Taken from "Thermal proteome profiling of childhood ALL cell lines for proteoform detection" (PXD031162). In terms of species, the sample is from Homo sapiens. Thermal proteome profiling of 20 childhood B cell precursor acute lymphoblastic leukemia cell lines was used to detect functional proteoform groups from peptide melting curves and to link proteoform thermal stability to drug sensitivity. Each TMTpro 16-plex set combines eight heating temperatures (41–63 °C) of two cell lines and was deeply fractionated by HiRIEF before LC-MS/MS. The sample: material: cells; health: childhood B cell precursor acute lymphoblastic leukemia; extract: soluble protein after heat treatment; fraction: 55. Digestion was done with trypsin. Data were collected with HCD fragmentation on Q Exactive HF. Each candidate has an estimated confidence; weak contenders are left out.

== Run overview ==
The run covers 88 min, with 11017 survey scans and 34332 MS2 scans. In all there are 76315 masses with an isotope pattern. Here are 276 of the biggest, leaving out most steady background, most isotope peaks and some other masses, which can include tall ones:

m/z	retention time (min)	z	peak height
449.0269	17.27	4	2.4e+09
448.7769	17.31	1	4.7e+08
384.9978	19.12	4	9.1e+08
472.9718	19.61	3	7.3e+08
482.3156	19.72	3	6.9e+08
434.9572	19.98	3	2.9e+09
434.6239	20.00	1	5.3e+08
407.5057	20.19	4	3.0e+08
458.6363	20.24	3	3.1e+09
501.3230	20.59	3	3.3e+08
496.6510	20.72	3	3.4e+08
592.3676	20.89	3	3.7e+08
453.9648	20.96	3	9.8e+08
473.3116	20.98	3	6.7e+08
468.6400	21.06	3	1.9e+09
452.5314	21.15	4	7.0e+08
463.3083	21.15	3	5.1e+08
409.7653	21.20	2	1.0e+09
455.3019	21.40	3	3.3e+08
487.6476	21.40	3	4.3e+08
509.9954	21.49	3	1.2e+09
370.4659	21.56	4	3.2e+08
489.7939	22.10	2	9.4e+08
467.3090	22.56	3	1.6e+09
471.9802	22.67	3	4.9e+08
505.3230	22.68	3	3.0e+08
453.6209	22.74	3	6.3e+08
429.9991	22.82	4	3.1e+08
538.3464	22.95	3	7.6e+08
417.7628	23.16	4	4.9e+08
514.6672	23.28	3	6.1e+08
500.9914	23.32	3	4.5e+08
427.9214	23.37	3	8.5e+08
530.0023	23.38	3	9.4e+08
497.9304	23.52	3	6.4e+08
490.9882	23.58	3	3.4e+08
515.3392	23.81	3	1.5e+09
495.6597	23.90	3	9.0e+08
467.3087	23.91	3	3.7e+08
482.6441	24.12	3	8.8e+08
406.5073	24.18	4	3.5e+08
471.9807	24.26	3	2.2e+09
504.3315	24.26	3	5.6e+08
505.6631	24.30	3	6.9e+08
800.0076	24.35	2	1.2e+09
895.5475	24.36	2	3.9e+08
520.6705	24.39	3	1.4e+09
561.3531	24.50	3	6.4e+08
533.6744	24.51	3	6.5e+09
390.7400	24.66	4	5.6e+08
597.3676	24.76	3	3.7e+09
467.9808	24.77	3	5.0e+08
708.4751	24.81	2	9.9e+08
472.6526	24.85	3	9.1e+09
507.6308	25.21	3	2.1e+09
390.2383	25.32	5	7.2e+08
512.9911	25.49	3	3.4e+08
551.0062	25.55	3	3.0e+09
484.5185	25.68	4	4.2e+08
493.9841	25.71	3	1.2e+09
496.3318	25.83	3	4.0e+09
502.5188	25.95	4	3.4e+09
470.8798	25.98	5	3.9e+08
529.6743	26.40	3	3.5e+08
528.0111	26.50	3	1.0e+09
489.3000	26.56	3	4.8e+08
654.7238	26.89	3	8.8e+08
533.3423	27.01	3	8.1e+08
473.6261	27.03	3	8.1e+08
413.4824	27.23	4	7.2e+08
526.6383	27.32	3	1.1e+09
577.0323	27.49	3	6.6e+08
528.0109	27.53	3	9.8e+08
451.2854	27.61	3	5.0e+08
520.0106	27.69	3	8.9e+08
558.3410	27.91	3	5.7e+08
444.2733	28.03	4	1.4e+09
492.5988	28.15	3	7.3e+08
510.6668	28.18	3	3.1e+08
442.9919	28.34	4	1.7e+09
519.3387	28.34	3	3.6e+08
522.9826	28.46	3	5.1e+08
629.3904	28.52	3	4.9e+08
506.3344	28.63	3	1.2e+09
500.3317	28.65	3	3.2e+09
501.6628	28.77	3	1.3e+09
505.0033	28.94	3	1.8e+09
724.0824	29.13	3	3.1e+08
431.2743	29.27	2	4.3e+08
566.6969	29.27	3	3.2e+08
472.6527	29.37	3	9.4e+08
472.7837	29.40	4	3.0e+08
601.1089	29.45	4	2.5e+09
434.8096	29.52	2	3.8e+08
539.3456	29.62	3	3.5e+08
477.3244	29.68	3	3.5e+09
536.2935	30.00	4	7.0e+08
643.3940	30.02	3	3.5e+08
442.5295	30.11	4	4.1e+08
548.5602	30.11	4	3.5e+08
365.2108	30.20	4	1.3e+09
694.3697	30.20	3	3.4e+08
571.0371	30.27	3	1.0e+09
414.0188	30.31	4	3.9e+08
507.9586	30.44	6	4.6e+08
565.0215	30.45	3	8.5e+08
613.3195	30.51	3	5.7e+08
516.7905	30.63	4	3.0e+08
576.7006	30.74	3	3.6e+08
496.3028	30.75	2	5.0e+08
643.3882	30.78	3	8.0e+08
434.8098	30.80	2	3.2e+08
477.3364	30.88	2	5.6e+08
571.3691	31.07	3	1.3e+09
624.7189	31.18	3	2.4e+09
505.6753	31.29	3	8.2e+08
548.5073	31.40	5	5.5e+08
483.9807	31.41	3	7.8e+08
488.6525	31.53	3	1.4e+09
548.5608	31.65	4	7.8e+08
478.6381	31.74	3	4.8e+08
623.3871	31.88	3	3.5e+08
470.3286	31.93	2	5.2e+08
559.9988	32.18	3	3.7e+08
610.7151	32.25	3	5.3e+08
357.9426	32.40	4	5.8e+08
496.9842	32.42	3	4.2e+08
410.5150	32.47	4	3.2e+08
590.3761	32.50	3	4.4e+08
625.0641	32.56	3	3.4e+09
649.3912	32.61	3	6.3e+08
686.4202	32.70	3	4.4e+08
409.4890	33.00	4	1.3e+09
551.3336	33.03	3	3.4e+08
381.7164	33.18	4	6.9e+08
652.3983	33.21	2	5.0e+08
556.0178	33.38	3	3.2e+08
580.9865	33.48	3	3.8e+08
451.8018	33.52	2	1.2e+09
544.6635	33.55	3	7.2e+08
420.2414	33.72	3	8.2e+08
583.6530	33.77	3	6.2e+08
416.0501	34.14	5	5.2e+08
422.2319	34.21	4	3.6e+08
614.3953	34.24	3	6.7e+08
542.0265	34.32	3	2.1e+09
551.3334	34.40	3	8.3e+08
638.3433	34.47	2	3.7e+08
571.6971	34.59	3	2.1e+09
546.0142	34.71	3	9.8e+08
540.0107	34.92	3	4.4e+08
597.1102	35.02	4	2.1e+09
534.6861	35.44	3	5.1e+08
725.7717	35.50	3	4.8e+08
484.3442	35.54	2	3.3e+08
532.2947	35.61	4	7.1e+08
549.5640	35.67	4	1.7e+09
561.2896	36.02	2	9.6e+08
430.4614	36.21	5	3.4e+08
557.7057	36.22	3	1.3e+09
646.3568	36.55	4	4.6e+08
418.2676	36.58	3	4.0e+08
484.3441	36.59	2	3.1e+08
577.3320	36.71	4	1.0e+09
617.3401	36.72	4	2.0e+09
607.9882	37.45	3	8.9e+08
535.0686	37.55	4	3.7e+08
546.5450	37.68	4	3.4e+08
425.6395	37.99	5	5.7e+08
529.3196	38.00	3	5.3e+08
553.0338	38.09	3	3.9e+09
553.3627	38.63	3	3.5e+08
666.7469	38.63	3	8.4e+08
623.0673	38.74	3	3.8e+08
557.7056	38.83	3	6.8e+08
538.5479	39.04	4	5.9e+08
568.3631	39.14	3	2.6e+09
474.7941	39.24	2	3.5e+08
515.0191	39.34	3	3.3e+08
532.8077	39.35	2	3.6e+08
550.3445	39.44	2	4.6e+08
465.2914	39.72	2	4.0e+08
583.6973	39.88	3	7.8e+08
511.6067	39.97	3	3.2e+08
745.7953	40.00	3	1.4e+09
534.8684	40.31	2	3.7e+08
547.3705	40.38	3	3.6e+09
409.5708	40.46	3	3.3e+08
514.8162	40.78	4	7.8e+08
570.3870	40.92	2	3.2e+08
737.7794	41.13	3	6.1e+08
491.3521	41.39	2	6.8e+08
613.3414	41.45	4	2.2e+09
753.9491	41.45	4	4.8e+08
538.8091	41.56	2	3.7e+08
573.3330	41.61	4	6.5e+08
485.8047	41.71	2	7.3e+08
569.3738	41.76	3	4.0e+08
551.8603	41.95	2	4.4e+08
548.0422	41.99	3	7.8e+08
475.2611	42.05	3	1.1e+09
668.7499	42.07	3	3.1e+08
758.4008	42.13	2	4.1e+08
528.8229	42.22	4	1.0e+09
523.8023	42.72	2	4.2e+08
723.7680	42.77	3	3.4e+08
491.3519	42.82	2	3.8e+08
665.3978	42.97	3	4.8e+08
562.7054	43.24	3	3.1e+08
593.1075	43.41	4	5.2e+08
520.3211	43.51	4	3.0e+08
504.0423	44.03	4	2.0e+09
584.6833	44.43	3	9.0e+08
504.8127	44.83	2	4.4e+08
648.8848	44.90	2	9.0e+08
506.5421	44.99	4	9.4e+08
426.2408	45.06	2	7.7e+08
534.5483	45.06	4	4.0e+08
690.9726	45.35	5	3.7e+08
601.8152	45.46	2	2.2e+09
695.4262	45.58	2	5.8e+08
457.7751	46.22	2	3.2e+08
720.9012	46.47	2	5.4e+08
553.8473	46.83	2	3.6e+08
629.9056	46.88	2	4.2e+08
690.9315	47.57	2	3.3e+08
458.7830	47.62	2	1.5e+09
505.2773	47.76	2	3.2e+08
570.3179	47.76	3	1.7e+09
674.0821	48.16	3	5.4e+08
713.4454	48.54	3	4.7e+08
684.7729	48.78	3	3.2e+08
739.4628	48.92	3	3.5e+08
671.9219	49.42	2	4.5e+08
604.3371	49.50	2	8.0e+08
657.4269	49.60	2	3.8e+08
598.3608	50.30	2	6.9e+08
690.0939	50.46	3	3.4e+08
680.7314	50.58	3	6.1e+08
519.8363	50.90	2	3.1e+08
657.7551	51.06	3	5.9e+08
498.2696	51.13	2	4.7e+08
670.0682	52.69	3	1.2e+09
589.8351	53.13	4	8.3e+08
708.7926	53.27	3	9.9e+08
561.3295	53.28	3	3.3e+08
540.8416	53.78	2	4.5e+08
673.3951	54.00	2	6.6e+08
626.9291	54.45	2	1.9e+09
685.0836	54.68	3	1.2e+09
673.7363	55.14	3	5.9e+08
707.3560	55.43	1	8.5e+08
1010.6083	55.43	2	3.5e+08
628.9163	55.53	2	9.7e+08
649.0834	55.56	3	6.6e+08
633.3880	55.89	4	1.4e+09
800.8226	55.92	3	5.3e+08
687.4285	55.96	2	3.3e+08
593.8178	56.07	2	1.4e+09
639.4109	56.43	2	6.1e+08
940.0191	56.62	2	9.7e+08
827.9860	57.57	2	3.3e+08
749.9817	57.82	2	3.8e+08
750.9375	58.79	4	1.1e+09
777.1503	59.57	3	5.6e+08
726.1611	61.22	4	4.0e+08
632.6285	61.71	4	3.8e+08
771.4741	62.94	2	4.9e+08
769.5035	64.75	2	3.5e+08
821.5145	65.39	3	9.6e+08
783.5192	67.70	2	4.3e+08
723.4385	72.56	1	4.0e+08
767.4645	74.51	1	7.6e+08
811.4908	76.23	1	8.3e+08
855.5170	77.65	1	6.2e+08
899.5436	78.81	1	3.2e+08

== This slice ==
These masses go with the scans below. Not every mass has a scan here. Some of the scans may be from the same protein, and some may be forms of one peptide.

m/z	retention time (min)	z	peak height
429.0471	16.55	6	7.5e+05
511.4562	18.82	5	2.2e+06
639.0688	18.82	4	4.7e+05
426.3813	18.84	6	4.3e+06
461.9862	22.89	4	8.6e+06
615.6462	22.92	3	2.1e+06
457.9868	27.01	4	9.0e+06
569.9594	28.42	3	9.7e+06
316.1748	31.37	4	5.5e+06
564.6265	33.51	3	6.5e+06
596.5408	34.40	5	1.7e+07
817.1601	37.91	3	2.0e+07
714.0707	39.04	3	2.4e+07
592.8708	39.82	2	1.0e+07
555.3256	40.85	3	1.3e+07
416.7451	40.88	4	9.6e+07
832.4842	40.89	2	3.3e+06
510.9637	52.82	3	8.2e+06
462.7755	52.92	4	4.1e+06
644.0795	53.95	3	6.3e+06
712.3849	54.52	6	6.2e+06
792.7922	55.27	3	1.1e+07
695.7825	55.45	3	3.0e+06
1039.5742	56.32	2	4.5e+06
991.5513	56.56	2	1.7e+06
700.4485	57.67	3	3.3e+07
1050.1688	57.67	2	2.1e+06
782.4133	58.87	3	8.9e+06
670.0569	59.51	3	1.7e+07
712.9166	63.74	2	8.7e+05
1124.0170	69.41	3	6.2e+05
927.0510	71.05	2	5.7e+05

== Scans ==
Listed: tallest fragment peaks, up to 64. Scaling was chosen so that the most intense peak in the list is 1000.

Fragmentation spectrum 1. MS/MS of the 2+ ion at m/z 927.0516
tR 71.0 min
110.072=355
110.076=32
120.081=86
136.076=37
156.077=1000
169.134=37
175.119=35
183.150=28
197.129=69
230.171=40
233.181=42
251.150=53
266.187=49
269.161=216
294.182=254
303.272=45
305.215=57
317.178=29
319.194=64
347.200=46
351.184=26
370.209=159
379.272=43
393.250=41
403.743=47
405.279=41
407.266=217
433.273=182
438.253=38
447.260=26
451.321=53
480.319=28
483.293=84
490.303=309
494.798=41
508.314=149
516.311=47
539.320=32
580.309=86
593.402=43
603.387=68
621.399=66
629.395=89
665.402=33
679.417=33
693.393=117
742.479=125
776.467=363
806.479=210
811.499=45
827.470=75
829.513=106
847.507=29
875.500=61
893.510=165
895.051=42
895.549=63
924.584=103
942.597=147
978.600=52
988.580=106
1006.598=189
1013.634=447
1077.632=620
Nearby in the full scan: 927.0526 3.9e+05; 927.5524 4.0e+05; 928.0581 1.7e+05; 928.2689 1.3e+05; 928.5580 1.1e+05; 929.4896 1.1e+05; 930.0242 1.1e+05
Top candidate: [+304.2071]-QM[+15.9949]LISLAPPVLTLH (confidence 0.99)
Assignments:
156.077 y1
269.161 y2
370.209 y3
483.293 y4
679.417 y6
776.467 y7
847.507 y8
433.273 b1
580.309 b2
693.393 b3
806.479 b4
893.510 b5
1006.598 b6
1077.632 b7
251.150 y2-H2O
516.311 b2-CH4SO
629.395 b3-CH4SO
742.479 b4-CH4SO
829.513 b5-CH4SO
875.500 b5-H2O
942.597 b6-CH4SO
988.580 b6-H2O
1013.634 b7-CH4SO
405.279 a1
665.402 a3
978.600 a6
895.051 p-CH4SO 2+
169.134 int PV-CO
197.129 int PV
294.182 int PPV
407.266 int PPVL
508.314 int PPVLT
621.399 int PPVLTL
110.072 H immonium
305.215 whole tag
895.549 p-CH4SO 2+ iso1

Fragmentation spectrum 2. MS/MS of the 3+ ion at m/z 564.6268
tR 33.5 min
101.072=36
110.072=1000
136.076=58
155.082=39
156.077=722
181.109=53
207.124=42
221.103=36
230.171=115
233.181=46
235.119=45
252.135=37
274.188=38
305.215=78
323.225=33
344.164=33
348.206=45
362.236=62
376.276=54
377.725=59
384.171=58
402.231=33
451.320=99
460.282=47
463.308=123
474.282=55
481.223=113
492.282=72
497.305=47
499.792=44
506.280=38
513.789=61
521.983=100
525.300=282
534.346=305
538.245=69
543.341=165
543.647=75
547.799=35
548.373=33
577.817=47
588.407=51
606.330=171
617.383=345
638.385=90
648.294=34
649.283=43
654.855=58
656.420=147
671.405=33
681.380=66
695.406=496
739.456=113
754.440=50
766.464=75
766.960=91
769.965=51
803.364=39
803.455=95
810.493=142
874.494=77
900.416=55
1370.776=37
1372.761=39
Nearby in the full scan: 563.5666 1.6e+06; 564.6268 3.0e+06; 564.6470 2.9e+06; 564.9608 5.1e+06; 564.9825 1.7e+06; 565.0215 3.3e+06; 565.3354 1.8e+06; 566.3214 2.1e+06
Top candidate: [+304.2071]-GYLGPPHQGPPMH (confidence 0.99)
Assignments:
156.077 y1
384.171 y3
481.223 y4
538.245 y5
803.364 y7
900.416 y8
362.236 b1
525.300 b2
638.385 b3
695.406 b4
513.789 b7 2+
577.817 b8 2+
606.330 b9 2+
654.855 b10 2+
649.283 y6-NH3
497.305 a2
155.082 int GP
207.124 int PH-CO
235.119 int PH
252.135 int GPP
101.072 Q immonium
110.072 H immonium
136.076 Y immonium
305.215 whole tag

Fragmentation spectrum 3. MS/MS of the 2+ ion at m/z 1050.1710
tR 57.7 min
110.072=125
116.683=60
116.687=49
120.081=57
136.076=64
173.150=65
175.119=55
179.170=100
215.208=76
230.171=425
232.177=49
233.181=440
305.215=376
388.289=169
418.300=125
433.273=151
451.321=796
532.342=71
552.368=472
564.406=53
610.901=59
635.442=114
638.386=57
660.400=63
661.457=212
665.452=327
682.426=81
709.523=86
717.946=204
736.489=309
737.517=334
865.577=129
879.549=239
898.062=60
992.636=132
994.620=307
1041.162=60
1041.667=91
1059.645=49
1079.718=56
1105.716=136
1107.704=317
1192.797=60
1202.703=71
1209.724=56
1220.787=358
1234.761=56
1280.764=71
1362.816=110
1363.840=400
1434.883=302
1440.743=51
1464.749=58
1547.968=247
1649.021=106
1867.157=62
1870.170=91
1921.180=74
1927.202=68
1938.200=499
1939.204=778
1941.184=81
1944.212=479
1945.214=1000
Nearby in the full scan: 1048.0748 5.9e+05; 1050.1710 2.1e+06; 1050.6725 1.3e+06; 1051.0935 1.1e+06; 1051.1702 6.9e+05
Top candidate: [+304.2071]-K[+304.2071]QELLE[+14.0157]ALTK[+304.2071] (confidence 0.90)
Assignments:
451.321 y1
552.368 y2
665.452 y3
736.489 y4
879.549 y5
992.636 y6
1105.716 y7
1234.761 y8
1362.816 y9
737.517 b1
865.577 b2
994.620 b3
1107.704 b4
1220.787 b5
610.901 b5 2+
1363.840 b6
682.426 b6 2+
1434.883 b7
717.946 b7 2+
1547.968 b8
1649.021 b9
709.523 a1
1192.797 a5
1041.162 p-H2O 2+
305.215 whole tag
1041.667 p-H2O 2+ iso1

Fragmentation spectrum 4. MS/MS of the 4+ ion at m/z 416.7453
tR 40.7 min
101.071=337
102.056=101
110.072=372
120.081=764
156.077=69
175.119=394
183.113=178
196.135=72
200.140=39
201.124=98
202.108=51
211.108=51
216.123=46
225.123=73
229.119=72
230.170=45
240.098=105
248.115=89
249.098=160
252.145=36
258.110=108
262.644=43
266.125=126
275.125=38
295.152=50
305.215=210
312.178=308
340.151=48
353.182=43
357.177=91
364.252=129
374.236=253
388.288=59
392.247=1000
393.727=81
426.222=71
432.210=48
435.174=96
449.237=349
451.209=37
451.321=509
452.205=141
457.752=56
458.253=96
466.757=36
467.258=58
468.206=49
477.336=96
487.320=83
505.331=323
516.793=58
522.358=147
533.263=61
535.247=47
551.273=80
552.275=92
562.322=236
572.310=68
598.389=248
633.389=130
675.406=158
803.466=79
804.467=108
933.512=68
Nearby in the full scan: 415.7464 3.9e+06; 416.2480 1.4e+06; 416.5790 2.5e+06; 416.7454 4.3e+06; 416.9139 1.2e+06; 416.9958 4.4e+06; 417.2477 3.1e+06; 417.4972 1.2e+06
Top candidate: [+304.2071]-SLQVEQLLHHR (confidence 0.99)
Assignments:
175.119 y1
312.178 y2
449.237 y3
225.123 y3 2+
562.322 y4
675.406 y5
803.466 y6
466.757 y7 2+
392.247 b1
505.331 b2
633.389 b3
295.152 y2-NH3
432.210 y3-NH3
393.727 y6-NH3 2+
457.752 y7-H2O 2+
487.320 b2-H2O
364.252 a1
477.336 a2
201.124 int VE-CO
211.108 int VE-H2O
229.119 int VE
240.098 int EQ-H2O
258.110 int EQ
275.125 int HH
357.177 int QVE
101.071 Q immonium
102.056 E immonium
110.072 H immonium
305.215 whole tag

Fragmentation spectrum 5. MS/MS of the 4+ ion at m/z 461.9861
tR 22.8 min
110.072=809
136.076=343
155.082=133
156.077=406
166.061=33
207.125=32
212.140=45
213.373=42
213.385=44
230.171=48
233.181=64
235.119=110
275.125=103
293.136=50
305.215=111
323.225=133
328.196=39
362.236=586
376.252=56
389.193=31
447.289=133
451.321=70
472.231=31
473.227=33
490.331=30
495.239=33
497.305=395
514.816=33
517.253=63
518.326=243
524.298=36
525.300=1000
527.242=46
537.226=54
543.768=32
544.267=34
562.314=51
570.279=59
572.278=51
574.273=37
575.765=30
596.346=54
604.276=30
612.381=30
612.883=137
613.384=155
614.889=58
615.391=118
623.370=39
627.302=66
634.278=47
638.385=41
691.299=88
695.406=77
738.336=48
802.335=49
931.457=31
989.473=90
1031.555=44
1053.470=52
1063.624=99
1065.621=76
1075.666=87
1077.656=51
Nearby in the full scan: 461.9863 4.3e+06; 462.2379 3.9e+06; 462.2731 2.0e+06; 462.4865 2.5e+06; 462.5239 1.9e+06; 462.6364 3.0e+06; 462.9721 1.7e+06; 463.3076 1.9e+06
Relative to scan 2, this peptide measures about 153.06 Da heavier. Recurring here: that scan's b1, b2, b3, b4 and y1. Moved by the same mass: that scan's y3 to 537.226 (y4 here), y4 to 634.278 (y5 here), y5 to 691.299 (y6 here), y8 to 1053.470 (y9 here).
Top candidate: [+304.2071]-GYLGPPHQGPPM[+15.9949]HH (confidence 0.98)
Assignments:
156.077 y1
293.136 y2
537.226 y4
634.278 y5
691.299 y6
1053.470 y9
527.242 y9 2+
575.765 y10 2+
604.276 y11 2+
495.239 y13 3+
362.236 b1
525.300 b2
638.385 b3
695.406 b4
275.125 y2-H2O
473.227 y4-CH4SO
570.279 y5-CH4SO
627.302 y6-CH4SO
802.335 y7-NH3
989.473 y9-CH4SO
543.768 y10-CH4SO 2+
572.278 y11-CH4SO 2+
497.305 a2
155.082 int GP
207.125 int PH-CO
235.119 int PH
389.193 int GPPH
517.253 int PPHQG
110.072 H immonium
136.076 Y immonium
305.215 whole tag
544.267 y10-CH4SO 2+ iso1

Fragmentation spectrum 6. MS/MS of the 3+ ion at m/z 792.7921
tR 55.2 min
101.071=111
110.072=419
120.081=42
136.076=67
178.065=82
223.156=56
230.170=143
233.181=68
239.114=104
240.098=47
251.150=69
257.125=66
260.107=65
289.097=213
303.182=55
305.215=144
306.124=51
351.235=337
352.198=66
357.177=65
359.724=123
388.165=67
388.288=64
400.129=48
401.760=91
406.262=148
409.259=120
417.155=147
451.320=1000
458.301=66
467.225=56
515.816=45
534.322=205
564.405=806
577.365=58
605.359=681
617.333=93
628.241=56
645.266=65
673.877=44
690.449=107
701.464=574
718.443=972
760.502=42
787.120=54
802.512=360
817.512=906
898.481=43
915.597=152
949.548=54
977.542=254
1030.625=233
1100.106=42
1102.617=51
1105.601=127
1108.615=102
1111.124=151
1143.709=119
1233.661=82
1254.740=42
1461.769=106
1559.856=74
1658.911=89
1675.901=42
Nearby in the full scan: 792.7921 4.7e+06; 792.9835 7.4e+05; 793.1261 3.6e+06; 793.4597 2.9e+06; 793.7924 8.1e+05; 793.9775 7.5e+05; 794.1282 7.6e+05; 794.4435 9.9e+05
Top candidate: [+304.2071]-TQAIVC[+57.0215]QQLDLTHLK[+304.2071] (confidence 0.99)
Assignments:
451.320 y1
564.405 y2
701.464 y3
351.235 y3 2+
802.512 y4
401.760 y4 2+
915.597 y5
458.301 y5 2+
1030.625 y6
515.816 y6 2+
1143.709 y7
1559.856 y10
1658.911 y11
406.262 b1
534.322 b2
605.359 b3
718.443 b4
817.512 b5
977.542 b6
1105.601 b7
1233.661 b8
1461.769 b10
1675.901 b12
1254.740 y8-NH3
577.365 a3
690.449 a4
949.548 a6
787.120 p-NH3 3+
223.156 int HL-CO
239.114 int TH
251.150 int HL
257.125 int QQ
260.107 int VC[+57.0215]
289.097 int C[+57.0215]Q
352.198 int LTH
357.177 int QLD
388.165 int VC[+57.0215]Q
417.155 int C[+57.0215]QQ
467.225 int DLTH
101.071 Q immonium
110.072 H immonium
305.215 whole tag

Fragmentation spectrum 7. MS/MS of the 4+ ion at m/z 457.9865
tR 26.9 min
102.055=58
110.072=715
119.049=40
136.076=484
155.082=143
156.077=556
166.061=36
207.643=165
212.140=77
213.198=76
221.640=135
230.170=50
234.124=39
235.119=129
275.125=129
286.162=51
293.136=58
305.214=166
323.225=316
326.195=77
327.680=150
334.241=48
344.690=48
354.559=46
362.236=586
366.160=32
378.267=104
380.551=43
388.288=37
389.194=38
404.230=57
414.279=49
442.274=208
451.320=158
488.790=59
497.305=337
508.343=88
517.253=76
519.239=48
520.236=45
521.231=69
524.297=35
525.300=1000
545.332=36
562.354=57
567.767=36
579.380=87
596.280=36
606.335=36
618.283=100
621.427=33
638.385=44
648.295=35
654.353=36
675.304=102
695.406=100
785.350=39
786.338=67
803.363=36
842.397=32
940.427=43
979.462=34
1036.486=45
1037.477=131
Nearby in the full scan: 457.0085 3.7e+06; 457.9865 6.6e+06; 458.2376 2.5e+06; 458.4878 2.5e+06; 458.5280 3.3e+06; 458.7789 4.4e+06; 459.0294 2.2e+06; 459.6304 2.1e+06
Relative to scan 5, the neutral mass is about 16.00 Da lighter. Recurring here: scan 5's b1, b2, b3, b4, y1 and y2. Moved by the same mass, divided by the ion's charge: that scan's y4 to 521.231, y5 to 618.283, y6 to 675.304, y9 to 1037.477, y9 2+ to 519.239.
Top candidate: [+304.2071]-GYLGPPHQGPPMHH (confidence 0.99)
Assignments:
156.077 y1
293.136 y2
521.231 y4
618.283 y5
675.304 y6
803.363 y7
940.427 y8
1037.477 y9
519.239 y9 2+
567.767 y10 2+
596.280 y11 2+
362.236 b1
525.300 b2
638.385 b3
695.406 b4
606.335 b9 2+
275.125 y2-H2O
786.338 y7-NH3
334.241 a1
497.305 a2
155.082 int GP
235.119 int PH
366.160 int PMH
389.194 int GPPH
517.253 int PPHQG
110.072 H immonium
136.076 Y immonium
305.214 whole tag

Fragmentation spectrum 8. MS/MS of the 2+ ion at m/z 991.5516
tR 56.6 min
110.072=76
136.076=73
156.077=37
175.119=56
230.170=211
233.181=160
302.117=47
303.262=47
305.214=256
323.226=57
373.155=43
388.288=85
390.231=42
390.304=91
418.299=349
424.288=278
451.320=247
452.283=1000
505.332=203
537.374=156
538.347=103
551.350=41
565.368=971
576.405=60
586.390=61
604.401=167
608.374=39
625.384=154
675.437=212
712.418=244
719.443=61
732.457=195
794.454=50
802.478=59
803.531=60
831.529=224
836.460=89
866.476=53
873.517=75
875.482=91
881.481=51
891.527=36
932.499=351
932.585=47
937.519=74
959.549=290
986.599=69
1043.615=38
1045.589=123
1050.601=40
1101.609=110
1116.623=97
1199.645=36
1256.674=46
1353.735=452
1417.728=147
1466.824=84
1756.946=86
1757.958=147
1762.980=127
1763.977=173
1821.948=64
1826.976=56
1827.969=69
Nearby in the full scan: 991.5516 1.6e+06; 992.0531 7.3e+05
Top candidate: [+304.2071]-FLPGM[+15.9949]AIGYSSSK[+304.2071] (confidence 0.99)
Assignments:
451.320 y1
538.347 y2
625.384 y3
712.418 y4
875.482 y5
932.499 y6
1045.589 y7
1116.623 y8
1417.728 y11
452.283 b1
565.368 b2
719.443 b4
866.476 b5
937.519 b6
1050.601 b7
1256.674 y10-CH4SO
1353.735 y11-CH4SO
1466.824 y12-CH4SO
802.478 b5-CH4SO
873.517 b6-CH4SO
986.599 b7-CH4SO
1043.615 b8-CH4SO
424.288 a1
537.374 a2
959.549 p-CH4SO 2+
302.117 int PGM[+15.9949]
373.155 int PGM[+15.9949]A
136.076 Y immonium
305.214 whole tag

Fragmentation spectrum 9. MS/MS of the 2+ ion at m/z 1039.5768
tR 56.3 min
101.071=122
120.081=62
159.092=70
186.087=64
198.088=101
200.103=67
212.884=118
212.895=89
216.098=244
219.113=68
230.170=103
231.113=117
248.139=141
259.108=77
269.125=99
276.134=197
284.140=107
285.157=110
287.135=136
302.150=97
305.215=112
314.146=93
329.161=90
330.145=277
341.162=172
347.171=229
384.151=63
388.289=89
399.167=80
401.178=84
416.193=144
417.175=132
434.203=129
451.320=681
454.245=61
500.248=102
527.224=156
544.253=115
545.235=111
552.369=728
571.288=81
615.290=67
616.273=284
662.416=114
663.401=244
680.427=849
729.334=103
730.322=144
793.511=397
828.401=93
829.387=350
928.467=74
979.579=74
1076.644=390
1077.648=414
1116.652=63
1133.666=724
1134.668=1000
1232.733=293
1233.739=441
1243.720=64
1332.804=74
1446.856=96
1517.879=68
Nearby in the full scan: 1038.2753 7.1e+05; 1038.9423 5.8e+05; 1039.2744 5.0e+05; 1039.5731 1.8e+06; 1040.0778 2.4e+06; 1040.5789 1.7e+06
Top candidate: QFASQANVVGPWIQTK[+304.2071] (confidence 0.99)
Assignments:
451.320 y1
552.369 y2
680.427 y3
793.511 y4
1076.644 y6
1133.666 y7
1232.733 y8
276.134 b2
347.171 b3
434.203 b4
662.416 y3-H2O
663.401 y3-NH3
259.108 b2-NH3
329.161 b3-H2O
330.145 b3-NH3
416.193 b4-H2O
417.175 b4-NH3
544.253 b5-H2O
545.235 b5-NH3
615.290 b6-H2O
616.273 b6-NH3
729.334 b7-H2O
730.322 b7-NH3
828.401 b8-H2O
829.387 b8-NH3
101.071 a1
248.139 a2
186.087 int AN
198.088 int SQ-H2O
200.103 int QA
216.098 int SQ
219.113 int FA
269.125 int ASQ-H2O
284.140 int PW
285.157 int ANV
287.135 int ASQ
314.146 int QAN
341.162 int GPW
401.178 int SQAN
454.245 int GPWI
120.081 F immonium
159.092 W immonium
305.215 whole tag
1077.648 y6 iso1
1134.668 y7 iso1
1233.739 y8 iso1

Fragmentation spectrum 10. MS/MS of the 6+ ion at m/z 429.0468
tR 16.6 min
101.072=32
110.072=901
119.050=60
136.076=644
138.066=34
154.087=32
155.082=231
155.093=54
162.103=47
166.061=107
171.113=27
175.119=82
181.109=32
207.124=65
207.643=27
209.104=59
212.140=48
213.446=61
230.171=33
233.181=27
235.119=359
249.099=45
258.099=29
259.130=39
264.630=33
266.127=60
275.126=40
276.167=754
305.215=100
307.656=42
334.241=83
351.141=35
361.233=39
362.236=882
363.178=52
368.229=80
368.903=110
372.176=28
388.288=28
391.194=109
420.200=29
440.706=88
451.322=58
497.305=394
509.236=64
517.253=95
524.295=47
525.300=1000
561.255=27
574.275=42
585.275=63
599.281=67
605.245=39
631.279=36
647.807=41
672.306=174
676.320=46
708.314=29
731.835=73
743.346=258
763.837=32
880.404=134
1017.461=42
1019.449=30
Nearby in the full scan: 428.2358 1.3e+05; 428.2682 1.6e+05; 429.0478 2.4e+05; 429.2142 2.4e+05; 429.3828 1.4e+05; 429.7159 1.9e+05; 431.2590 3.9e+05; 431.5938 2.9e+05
Against scan 5, this peptide measures about 724.32 Da heavier. The peaks in common include scan 5's b1 and b2. Moved by the same mass: that scan's y1 to 880.404 (y8 here), y2 to 1017.461 (y9 here).
Top candidate: [+304.2071]-GYLGPPHQGPPM[+15.9949]HHASGHDTR (confidence 0.99)
Assignments:
175.119 y1
276.167 y2
391.194 y3
264.630 y4 2+
585.275 y5
672.306 y6
743.346 y7
372.176 y7 2+
880.404 y8
440.706 y8 2+
1017.461 y9
509.236 y9 2+
631.279 y11 2+
708.314 y13 2+
362.236 b1
525.300 b2
599.281 y11-CH4SO 2+
676.320 y13-CH4SO 2+
763.837 y14-NH3 2+
334.241 a1
497.305 a2
155.082 int GP
171.113 int LG
181.109 int HA-CO
207.124 int PH-CO
209.104 int HA
235.119 int PH
266.127 int HQ
275.126 int HH
363.178 int PHQ
420.200 int PHQG
517.253 int PPHQG
101.072 Q immonium
110.072 H immonium
136.076 Y immonium
305.215 whole tag

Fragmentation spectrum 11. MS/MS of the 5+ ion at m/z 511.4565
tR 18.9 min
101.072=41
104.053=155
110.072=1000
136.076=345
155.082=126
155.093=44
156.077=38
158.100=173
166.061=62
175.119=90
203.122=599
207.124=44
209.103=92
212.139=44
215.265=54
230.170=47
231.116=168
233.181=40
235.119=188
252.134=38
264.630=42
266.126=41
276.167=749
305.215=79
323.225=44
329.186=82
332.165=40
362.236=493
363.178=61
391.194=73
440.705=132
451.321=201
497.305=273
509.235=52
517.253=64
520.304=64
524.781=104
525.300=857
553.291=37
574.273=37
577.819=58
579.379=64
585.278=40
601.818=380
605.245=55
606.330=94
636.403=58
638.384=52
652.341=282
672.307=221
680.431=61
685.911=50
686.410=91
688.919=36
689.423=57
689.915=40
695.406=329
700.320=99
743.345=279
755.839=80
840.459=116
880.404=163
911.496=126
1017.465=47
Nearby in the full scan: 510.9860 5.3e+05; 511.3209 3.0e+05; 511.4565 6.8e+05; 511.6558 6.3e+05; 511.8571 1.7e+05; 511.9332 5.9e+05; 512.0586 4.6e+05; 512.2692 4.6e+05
Relative to scan 10, the neutral mass is about 15.99 Da lighter. The peaks in common include that scan's y4 2+, y5, y6, y7, y8, y8 2+, y9 and y9 2+. Shifted by that mass, divided by the ion's charge: scan 10's y13 2+ to 700.320.
Top candidate: [+304.2071]-GYLGPPHQGPPMHHASGHDTR (confidence 0.99)
Assignments:
175.119 y1
276.167 y2
391.194 y3
264.630 y4 2+
585.278 y5
672.307 y6
743.345 y7
880.404 y8
440.705 y8 2+
1017.465 y9
509.235 y9 2+
700.320 y13 2+
362.236 b1
525.300 b2
638.384 b3
695.406 b4
577.819 b8 2+
606.330 b9 2+
755.839 y14-NH3 2+
497.305 a2
155.082 int GP
207.124 int PH-CO
209.103 int HA
235.119 int PH
252.134 int GPP
266.126 int HQ
363.178 int PHQ
517.253 int PPHQG
101.072 Q immonium
104.053 M immonium
110.072 H immonium
136.076 Y immonium
305.215 whole tag

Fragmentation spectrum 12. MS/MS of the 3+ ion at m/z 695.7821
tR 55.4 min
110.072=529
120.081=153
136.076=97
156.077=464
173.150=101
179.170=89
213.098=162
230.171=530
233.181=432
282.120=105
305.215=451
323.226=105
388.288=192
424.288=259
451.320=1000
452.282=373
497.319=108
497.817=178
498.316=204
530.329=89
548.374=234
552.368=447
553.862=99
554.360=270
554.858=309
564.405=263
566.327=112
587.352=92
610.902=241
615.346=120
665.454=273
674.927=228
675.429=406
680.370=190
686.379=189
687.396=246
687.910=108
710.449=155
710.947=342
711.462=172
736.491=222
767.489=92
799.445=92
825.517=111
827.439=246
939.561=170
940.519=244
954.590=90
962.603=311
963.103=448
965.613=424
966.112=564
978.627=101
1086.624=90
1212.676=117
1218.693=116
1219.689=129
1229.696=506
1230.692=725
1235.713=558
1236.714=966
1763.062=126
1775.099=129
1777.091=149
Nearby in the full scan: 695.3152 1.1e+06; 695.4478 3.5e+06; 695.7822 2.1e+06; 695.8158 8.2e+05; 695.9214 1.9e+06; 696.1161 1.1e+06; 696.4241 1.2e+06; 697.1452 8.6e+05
Relative to scan 3, the neutral mass is about 14.00 Da lighter. Recurring here: scan 3's b5 2+, y1, y2, y3 and y4. Shifted by that mass, divided by the ion's charge: that scan's b6 2+ to 675.429, b7 2+ to 710.947, y6 to 978.627.
Top candidate: [+304.2071]-K[+304.2071]QELLEALTK[+304.2071] (confidence 0.90)
Assignments:
451.320 y1
552.368 y2
665.454 y3
736.491 y4
978.627 y6
497.817 b3 2+
554.360 b4 2+
610.902 b5 2+
675.429 b6 2+
710.947 b7 2+
767.489 b8 2+
424.288 b2-H2O 2+
305.215 whole tag
498.316 b3 2+ iso1
554.858 b4 2+ iso1

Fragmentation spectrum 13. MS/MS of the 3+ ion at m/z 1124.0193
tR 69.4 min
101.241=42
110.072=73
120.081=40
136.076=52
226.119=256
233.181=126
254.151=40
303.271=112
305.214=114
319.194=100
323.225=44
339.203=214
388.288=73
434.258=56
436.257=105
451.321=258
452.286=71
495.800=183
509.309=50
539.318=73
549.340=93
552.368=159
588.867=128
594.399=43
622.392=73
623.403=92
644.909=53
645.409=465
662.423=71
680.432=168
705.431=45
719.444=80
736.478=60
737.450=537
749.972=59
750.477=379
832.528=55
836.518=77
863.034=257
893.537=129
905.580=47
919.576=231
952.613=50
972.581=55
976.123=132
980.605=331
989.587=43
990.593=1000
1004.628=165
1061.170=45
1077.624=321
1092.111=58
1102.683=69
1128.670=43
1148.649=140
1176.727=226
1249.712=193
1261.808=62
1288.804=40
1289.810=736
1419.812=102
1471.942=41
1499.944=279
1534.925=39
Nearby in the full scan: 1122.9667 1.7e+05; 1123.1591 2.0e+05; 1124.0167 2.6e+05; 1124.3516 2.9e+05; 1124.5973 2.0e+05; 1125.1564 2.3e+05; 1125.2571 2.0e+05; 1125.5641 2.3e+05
Top candidate: [+304.2071]-ENK[+304.2071]PVIPLPQILGLTASPGVGGATK[+304.2071] (confidence 0.99)
Assignments:
451.321 y1
552.368 y2
623.403 y3
680.432 y4
737.450 y5
836.518 y6
893.537 y7
990.593 y8
495.800 y8 2+
1077.624 y9
539.318 y9 2+
1249.712 y11
1419.812 y13
434.258 b1
980.605 b3
1176.727 b5
588.867 b5 2+
1289.810 b6
645.409 b6 2+
1499.944 b8
750.477 b8 2+
863.034 b10 2+
919.576 b11 2+
976.123 b12 2+
1004.628 b13 2+
1061.170 b14 2+
662.423 y4-H2O
719.444 y5-H2O
972.581 y8-H2O
1102.683 b15-H2O 2+
952.613 a3
1261.808 a6
226.119 int PQ
254.151 int PGV
339.203 int LPQ
436.257 int PLPQ
452.286 int LPQI
509.309 int PQILG
549.340 int PLPQI
622.392 int PQILGL
305.214 whole tag

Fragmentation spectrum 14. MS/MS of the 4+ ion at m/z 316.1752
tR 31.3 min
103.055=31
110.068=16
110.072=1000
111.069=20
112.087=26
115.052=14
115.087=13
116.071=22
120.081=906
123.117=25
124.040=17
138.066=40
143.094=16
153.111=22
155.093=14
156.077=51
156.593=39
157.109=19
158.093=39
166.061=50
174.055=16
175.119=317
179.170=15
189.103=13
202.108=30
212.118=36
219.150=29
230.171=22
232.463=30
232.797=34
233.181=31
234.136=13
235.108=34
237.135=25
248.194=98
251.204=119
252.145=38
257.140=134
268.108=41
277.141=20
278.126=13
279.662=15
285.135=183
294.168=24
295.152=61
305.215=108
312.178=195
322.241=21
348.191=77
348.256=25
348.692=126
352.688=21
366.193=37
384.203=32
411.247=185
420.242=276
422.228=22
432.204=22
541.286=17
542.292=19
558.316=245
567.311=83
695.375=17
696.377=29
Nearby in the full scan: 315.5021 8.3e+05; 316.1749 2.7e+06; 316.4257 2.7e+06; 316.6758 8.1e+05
Top candidate: [+304.2071]-N[+0.9840]FHFVHR (confidence 0.99)
Assignments:
175.119 y1
312.178 y2
156.593 y2 2+
411.247 y3
558.316 y4
279.662 y4 2+
695.375 y5
348.191 y5 2+
232.463 y5 3+
420.242 b1
567.311 b2
352.688 b3 2+
157.109 y1-H2O
158.093 y1-NH3
294.168 y2-H2O
295.152 y2-NH3
541.286 y4-NH3
237.135 int VH
257.140 int FH-CO
285.135 int FH
384.203 int HFV
432.204 int FHF
110.072 H immonium
112.087 R-NH3 immonium
120.081 F immonium
305.215 whole tag

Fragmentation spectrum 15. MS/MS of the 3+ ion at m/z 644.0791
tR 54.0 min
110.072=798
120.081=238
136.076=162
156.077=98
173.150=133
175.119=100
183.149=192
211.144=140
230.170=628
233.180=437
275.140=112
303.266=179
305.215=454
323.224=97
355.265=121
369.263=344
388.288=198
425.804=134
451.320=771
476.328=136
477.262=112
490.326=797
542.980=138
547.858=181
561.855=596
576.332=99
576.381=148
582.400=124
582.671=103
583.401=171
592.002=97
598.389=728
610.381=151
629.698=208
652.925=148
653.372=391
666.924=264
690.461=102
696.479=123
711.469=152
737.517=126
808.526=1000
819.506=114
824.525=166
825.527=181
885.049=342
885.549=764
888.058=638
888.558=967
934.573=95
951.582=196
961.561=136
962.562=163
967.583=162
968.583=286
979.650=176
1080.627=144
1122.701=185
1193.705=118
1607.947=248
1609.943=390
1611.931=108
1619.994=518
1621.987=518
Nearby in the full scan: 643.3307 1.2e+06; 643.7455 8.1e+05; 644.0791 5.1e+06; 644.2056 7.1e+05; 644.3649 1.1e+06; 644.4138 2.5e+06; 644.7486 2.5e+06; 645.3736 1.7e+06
Top candidate: [+304.2071]-K[+304.2071]IEE[+14.0157]PLFK[+304.2071] (confidence 0.90)
Assignments:
451.320 y1
598.389 y2
711.469 y3
808.526 y4
951.582 y5
1080.627 y6
1193.705 y7
737.517 b1
369.263 b1 2+
425.804 b2 2+
979.650 b3
490.326 b3 2+
1122.701 b4
561.855 b4 2+
610.381 b5 2+
666.924 b6 2+
120.081 F immonium
305.215 whole tag

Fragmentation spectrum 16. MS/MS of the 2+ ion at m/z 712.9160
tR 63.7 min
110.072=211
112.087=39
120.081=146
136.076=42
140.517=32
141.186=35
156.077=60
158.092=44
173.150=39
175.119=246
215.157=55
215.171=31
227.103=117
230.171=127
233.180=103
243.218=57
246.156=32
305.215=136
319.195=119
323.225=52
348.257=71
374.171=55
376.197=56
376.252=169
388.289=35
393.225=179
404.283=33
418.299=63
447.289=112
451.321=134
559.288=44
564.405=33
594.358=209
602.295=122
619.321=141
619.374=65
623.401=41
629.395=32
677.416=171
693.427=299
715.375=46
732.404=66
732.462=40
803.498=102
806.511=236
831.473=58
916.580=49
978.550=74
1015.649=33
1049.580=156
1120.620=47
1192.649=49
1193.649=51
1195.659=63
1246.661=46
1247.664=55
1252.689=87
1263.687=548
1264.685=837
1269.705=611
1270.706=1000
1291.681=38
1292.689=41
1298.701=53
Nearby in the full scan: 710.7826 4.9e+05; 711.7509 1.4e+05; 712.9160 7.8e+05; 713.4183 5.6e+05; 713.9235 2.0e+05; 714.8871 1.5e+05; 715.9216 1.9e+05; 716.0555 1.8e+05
Top candidate: [+304.2071]-AAFVLPEFAR (confidence 0.99)
Assignments:
175.119 y1
246.156 y2
393.225 y3
619.321 y5
732.404 y6
831.473 y7
978.550 y8
1049.580 y9
376.252 b1
447.289 b2
594.358 b3
693.427 b4
806.511 b5
158.092 y1-NH3
376.197 y3-NH3
602.295 y5-NH3
715.375 y6-NH3
348.257 a1
374.171 int PEF
112.087 R-NH3 immonium
120.081 F immonium
305.215 whole tag

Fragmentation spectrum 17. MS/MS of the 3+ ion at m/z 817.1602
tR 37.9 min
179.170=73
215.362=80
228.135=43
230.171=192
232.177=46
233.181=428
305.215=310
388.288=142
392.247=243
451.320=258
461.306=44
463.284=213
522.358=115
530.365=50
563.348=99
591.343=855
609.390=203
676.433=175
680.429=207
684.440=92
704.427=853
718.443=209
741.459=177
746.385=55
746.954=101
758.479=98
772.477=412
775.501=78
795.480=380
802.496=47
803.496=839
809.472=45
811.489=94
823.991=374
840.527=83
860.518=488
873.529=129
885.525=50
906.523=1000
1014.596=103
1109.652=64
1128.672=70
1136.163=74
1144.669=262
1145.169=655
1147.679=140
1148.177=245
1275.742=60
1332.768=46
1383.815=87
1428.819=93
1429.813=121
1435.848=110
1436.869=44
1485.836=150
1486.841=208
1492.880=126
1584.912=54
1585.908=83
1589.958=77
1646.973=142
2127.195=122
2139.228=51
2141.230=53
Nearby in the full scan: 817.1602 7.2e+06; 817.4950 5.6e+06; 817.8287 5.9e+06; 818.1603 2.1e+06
Top candidate: [+304.2071]-SAQIVGPGPK[+304.2071]PEASAK[+304.2071] (confidence 0.99)
Assignments:
451.320 y1
522.358 y2
609.390 y3
680.429 y4
809.472 y5
906.523 y6
718.443 y8 2+
746.954 y9 2+
1589.958 y10
795.480 y10 2+
1646.973 y11
823.991 y11 2+
873.529 y12 2+
392.247 b1
463.284 b2
591.343 b3
704.427 b4
803.496 b5
860.518 b6
1014.596 b8
772.477 b10 2+
885.525 b12 2+
563.348 a3
676.433 a4
775.501 a5
811.489 p-NH3 3+
530.365 int PK[+304.2071]
684.440 int PGPK[+304.2071]
305.215 whole tag

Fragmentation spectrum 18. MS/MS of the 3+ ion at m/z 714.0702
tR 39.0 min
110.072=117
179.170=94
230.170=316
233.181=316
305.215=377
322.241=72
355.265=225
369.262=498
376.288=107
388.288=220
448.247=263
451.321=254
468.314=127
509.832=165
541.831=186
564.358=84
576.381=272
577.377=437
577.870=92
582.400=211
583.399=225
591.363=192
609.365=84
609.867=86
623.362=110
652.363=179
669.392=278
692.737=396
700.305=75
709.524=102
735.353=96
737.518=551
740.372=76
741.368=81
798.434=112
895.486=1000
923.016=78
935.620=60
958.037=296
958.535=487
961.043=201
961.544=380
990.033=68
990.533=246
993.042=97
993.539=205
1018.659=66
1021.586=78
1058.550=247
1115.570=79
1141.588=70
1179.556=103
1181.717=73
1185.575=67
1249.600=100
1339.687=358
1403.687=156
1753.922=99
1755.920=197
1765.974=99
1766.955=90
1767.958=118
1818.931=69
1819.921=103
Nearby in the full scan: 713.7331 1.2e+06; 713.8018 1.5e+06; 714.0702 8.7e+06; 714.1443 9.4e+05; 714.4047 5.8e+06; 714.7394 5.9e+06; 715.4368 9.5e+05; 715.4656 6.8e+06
Top candidate: [+304.2071]-K[+304.2071]PTM[+15.9949]YPEW[+31.9898]K[+304.2071] (confidence 0.90)
Assignments:
451.321 y1
669.392 y2
798.434 y3
895.486 y4
448.247 y4 2+
1058.550 y5
1403.687 y8
737.518 b1
369.262 b1 2+
935.620 b3
468.314 b3 2+
541.831 b4 2+
623.362 b5 2+
652.363 y2-NH3
1141.588 y6-CH4SO
1339.687 y8-CH4SO
1018.659 b4-CH4SO
1181.717 b5-CH4SO
709.524 a1
692.737 p-CH4SO 3+
305.215 whole tag

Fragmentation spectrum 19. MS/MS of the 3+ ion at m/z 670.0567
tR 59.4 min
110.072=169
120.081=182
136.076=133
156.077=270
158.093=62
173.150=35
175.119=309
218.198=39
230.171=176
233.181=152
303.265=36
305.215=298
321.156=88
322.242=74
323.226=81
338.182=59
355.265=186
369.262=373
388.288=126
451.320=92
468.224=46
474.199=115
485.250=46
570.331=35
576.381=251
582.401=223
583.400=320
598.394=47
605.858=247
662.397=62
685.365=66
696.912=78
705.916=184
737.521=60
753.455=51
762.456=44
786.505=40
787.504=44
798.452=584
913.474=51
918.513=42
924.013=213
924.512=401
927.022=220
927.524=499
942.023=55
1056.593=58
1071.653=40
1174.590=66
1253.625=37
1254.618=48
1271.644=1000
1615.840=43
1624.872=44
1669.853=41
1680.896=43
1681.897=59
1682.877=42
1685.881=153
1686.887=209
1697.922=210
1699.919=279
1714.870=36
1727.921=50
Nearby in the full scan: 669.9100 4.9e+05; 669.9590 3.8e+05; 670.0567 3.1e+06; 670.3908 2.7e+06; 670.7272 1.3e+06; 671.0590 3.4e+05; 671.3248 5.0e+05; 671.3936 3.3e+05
Top candidate: [+304.2071]-K[+304.2071]PGGFDISLFYR (confidence 0.99)
Assignments:
175.119 y1
338.182 y2
485.250 y3
685.365 y5
798.452 y6
913.474 y7
1174.590 y10
1271.644 y11
737.521 b1
369.262 b1 2+
605.858 b6 2+
662.397 b7 2+
705.916 b8 2+
762.456 b9 2+
158.093 y1-NH3
321.156 y2-NH3
468.224 y3-NH3
1253.625 y11-H2O
1254.618 y11-NH3
696.912 b8-H2O 2+
753.455 b9-H2O 2+
474.199 int PGGFD
120.081 F immonium
136.076 Y immonium
305.215 whole tag

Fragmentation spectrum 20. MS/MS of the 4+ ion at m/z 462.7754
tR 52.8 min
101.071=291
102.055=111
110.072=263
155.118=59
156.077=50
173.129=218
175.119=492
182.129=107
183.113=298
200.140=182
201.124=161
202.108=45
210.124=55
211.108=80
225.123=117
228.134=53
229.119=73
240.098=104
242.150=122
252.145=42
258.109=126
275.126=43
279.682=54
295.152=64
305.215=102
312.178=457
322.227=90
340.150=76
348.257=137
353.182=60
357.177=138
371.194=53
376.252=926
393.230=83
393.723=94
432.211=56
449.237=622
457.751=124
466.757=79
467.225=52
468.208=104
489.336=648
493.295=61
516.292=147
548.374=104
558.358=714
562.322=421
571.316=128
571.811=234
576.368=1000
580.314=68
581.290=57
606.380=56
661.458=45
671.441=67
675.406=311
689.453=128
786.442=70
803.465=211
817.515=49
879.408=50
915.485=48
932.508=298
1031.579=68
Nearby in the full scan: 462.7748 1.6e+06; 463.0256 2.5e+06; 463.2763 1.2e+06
Relative to scan 4, this peptide measures about 184.12 Da heavier. The peaks in common include scan 4's y1, y2, y3, y3 2+, y4, y5, y6 and y7 2+. Shifted by that mass: scan 4's b1 to 576.368 (b3 here), b2 to 689.453 (b4 here), b3 to 817.515 (b5 here).
Top candidate: [+304.2071]-ALSLQVEQLLHHR (confidence 0.99)
Assignments:
175.119 y1
312.178 y2
449.237 y3
225.123 y3 2+
562.322 y4
675.406 y5
803.465 y6
932.508 y7
466.757 y7 2+
1031.579 y8
516.292 y8 2+
376.252 b1
489.336 b2
576.368 b3
689.453 b4
817.515 b5
295.152 y2-NH3
432.211 y3-NH3
786.442 y6-NH3
393.723 y6-NH3 2+
915.485 y7-NH3
457.751 y7-H2O 2+
571.316 y9-H2O 2+
571.811 y9-NH3 2+
558.358 b3-H2O
671.441 b4-H2O
348.257 a1
548.374 a3
661.458 a4
173.129 int LS-CO
183.113 int LS-H2O
200.140 int QV-CO
201.124 int LS
211.108 int VE-H2O
228.134 int QV
229.119 int VE
240.098 int EQ-H2O
242.150 int LQ
258.109 int EQ
275.126 int HH
353.182 int EQL-H2O
357.177 int QVE
371.194 int EQL
101.071 Q immonium
102.055 E immonium
110.072 H immonium
305.215 whole tag

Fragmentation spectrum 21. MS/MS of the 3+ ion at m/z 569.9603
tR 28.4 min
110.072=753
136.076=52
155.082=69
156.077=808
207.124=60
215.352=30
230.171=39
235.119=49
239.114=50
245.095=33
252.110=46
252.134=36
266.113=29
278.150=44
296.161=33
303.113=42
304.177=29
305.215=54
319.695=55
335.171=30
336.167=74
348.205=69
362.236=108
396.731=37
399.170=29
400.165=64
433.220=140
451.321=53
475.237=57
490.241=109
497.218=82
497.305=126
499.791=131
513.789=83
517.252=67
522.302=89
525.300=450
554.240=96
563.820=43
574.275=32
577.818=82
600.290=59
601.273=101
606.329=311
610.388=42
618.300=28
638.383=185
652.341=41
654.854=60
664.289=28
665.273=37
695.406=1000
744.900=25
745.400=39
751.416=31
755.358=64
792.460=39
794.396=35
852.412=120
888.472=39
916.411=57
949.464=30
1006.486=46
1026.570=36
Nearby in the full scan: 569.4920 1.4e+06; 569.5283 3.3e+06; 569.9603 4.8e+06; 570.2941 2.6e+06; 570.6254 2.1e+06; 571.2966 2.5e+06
Against scan 2, this peptide measures about 16.00 Da heavier. Shared peaks include scan 2's b2, b3, b4, b7 2+, b8 2+, b9 2+, b10 2+ and y1. Moved by the same mass: that scan's y3 to 400.165, y4 to 497.218, y5 to 554.240, y8 to 916.411.
Top candidate: [+304.2071]-GYLGPPHQGPPM[+15.9949]H (confidence 0.99)
Assignments:
156.077 y1
303.113 y2
400.165 y3
497.218 y4
554.240 y5
916.411 y8
362.236 b1
525.300 b2
638.383 b3
695.406 b4
792.460 b5
1026.570 b7
513.789 b7 2+
577.818 b8 2+
606.329 b9 2+
654.854 b10 2+
239.114 y2-CH4SO
336.167 y3-CH4SO
433.220 y4-CH4SO
490.241 y5-CH4SO
618.300 y6-CH4SO
665.273 y6-NH3
755.358 y7-CH4SO
852.412 y8-CH4SO
949.464 y9-CH4SO
1006.486 y10-CH4SO
497.305 a2
610.388 a3
155.082 int GP
207.124 int PH-CO
235.119 int PH
245.095 int PM[+15.9949]
252.134 int GPP
399.170 int GPPM[+15.9949]
517.252 int PPHQG
110.072 H immonium
136.076 Y immonium
305.215 whole tag

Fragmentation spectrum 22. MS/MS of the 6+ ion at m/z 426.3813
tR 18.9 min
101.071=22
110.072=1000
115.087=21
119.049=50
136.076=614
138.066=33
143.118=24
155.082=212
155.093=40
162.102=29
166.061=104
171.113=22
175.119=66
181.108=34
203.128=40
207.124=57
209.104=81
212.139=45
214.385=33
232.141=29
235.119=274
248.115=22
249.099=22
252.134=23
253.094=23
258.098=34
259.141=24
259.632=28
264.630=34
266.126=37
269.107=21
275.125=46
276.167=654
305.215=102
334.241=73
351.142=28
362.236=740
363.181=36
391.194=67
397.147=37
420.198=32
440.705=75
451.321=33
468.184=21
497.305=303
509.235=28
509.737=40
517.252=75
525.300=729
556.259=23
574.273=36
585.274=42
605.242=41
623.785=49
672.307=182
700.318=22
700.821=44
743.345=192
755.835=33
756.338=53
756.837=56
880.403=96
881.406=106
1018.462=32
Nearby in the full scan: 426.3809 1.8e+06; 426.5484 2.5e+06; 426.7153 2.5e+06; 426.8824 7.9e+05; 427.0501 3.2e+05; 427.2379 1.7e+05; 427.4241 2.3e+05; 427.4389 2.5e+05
Same neutral mass as scan 11, in a different charge state and at about the same time. Recurring here: that scan's y4 2+, y5, y6, y7, y8, y8 2+, y9 2+ and y13 2+.
Top candidate: [+304.2071]-GYLGPPHQGPPMHHASGHDTR (confidence 0.99)
Assignments:
175.119 y1
276.167 y2
391.194 y3
264.630 y4 2+
585.274 y5
672.307 y6
743.345 y7
880.403 y8
440.705 y8 2+
509.235 y9 2+
700.318 y13 2+
881.406 y16 2+
362.236 b1
525.300 b2
259.141 y2-NH3
755.835 y14-NH3 2+
334.241 a1
497.305 a2
143.118 int LG-CO
155.082 int GP
171.113 int LG
181.108 int HA-CO
207.124 int PH-CO
209.104 int HA
235.119 int PH
252.134 int GPP
253.094 int HD
266.126 int HQ
269.107 int MH
275.125 int HH
363.181 int PHQ
397.147 int SGHD
420.198 int PHQG
517.252 int PPHQG
101.071 Q immonium
110.072 H immonium
136.076 Y immonium
305.215 whole tag
756.338 y14-NH3 2+ iso1
756.837 y14-NH3 2+ iso2

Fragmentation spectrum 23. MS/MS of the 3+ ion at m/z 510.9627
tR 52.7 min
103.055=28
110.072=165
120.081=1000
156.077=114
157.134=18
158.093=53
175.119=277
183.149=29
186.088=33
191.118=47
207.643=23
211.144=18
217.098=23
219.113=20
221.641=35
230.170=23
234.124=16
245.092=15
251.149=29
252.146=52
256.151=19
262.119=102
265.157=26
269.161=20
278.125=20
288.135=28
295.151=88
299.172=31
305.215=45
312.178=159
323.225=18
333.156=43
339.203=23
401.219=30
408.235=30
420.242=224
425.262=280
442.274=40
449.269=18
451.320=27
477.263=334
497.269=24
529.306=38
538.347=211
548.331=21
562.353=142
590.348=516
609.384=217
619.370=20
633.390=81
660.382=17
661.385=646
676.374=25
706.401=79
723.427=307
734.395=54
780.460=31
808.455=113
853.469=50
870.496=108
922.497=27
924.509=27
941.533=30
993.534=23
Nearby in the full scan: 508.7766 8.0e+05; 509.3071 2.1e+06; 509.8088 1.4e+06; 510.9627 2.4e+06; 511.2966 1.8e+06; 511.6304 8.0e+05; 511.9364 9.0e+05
Top candidate: [+304.2071]-DGLAFNALIHR (confidence 0.99)
Assignments:
175.119 y1
312.178 y2
425.262 y3
538.347 y4
609.384 y5
723.427 y6
870.496 y7
941.533 y8
420.242 b1
477.263 b2
590.348 b3
661.385 b4
808.455 b5
922.497 b6
993.534 b7
158.093 y1-NH3
295.151 y2-NH3
408.235 y3-NH3
706.401 y6-NH3
853.469 y7-NH3
924.509 y8-NH3
449.269 a2
562.353 a3
633.390 a4
780.460 a5
186.088 int NA
191.118 int AF-CO
219.113 int AF
234.124 int FN-CO
251.149 int IH
262.119 int FN
299.172 int NAL
333.156 int AFN
110.072 H immonium
120.081 F immonium
305.215 whole tag

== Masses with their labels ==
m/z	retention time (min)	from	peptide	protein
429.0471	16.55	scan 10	[+304.2071]-GYLGPPHQGPPM[+15.9949]HHASGHDTR	CSTF2T
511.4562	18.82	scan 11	[+304.2071]-GYLGPPHQGPPMHHASGHDTR	CSTF2T
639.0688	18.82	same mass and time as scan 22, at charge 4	[+304.2071]-GYLGPPHQGPPMHHASGHDTR	CSTF2T
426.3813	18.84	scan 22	[+304.2071]-GYLGPPHQGPPMHHASGHDTR	CSTF2T
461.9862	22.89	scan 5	[+304.2071]-GYLGPPHQGPPM[+15.9949]HH	CSTF2T (or a close relative)
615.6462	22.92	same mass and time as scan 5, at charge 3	[+304.2071]-GYLGPPHQGPPM[+15.9949]HH	CSTF2T (or a close relative)
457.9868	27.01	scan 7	[+304.2071]-GYLGPPHQGPPMHH	CSTF2T (or a close relative)
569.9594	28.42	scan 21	[+304.2071]-GYLGPPHQGPPM[+15.9949]H	CSTF2T (or a close relative)
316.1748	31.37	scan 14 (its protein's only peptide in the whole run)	[+304.2071]-N[+0.9840]FHFVHR	ALDH4A1 (rests on one peptide)
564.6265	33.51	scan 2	[+304.2071]-GYLGPPHQGPPMH	CSTF2T (or a close relative)
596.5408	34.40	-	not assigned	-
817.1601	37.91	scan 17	[+304.2071]-SAQIVGPGPK[+304.2071]PEASAK[+304.2071]	IST1
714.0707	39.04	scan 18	[+304.2071]-K[+304.2071]PTM[+15.9949]YPEW[+31.9898]K[+304.2071]	PRKCD
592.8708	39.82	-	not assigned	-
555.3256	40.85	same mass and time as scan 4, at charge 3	[+304.2071]-SLQVEQLLHHR	SRM
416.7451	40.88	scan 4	[+304.2071]-SLQVEQLLHHR	SRM
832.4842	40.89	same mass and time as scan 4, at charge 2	[+304.2071]-SLQVEQLLHHR	SRM
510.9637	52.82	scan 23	[+304.2071]-DGLAFNALIHR	ACTN4 (or a close relative)
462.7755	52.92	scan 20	[+304.2071]-ALSLQVEQLLHHR	SRM
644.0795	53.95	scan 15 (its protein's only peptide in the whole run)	[+304.2071]-K[+304.2071]IEE[+14.0157]PLFK[+304.2071]	PPP2R5A (rests on one peptide)
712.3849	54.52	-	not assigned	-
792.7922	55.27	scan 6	[+304.2071]-TQAIVC[+57.0215]QQLDLTHLK[+304.2071]	ABCE1
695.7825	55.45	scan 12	[+304.2071]-K[+304.2071]QELLEALTK[+304.2071]	XRCC6
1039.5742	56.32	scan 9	QFASQANVVGPWIQTK[+304.2071]	ACTN4
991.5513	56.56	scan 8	[+304.2071]-FLPGM[+15.9949]AIGYSSSK[+304.2071]	SRM
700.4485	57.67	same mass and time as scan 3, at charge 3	[+304.2071]-K[+304.2071]QELLE[+14.0157]ALTK[+304.2071]	XRCC6
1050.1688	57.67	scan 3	[+304.2071]-K[+304.2071]QELLE[+14.0157]ALTK[+304.2071]	XRCC6
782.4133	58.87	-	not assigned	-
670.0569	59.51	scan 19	[+304.2071]-K[+304.2071]PGGFDISLFYR	XRCC6
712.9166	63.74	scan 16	[+304.2071]-AAFVLPEFAR	SRM
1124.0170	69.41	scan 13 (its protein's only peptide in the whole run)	[+304.2071]-ENK[+304.2071]PVIPLPQILGLTASPGVGGATK[+304.2071]	IFIH1 (rests on one peptide)
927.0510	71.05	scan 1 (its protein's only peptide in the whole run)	[+304.2071]-QM[+15.9949]LISLAPPVLTLH	USP16 (rests on one peptide)

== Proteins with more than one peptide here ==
- Scans 2, 5, 7, 10, 11, 21 and 22: 3 peptides of Cleavage stimulation factor subunit 2 tau variant (CSTF2T, Q9H0L4). These scans cover residues 353-373 of its 616 residues. 2 of the peptides could also come from a close relative.
- Scans 3, 12 and 19: 2 peptides of X-ray repair cross-complementing protein 6 (XRCC6, P12956). These scans cover residues 207-218 and 596-605 of its 609 residues.
- Scans 4, 8, 16 and 20: 4 peptides of Spermidine synthase (SRM, P19623). These scans cover residues 32-44, 136-148 and 286-295 of its 302 residues.
- Scans 9 and 23: 2 peptides of Alpha-actinin-4 (ACTN4, O43707). These scans cover residues 194-204 and 653-668 of its 911 residues. 1 of the peptides could also come from a close relative.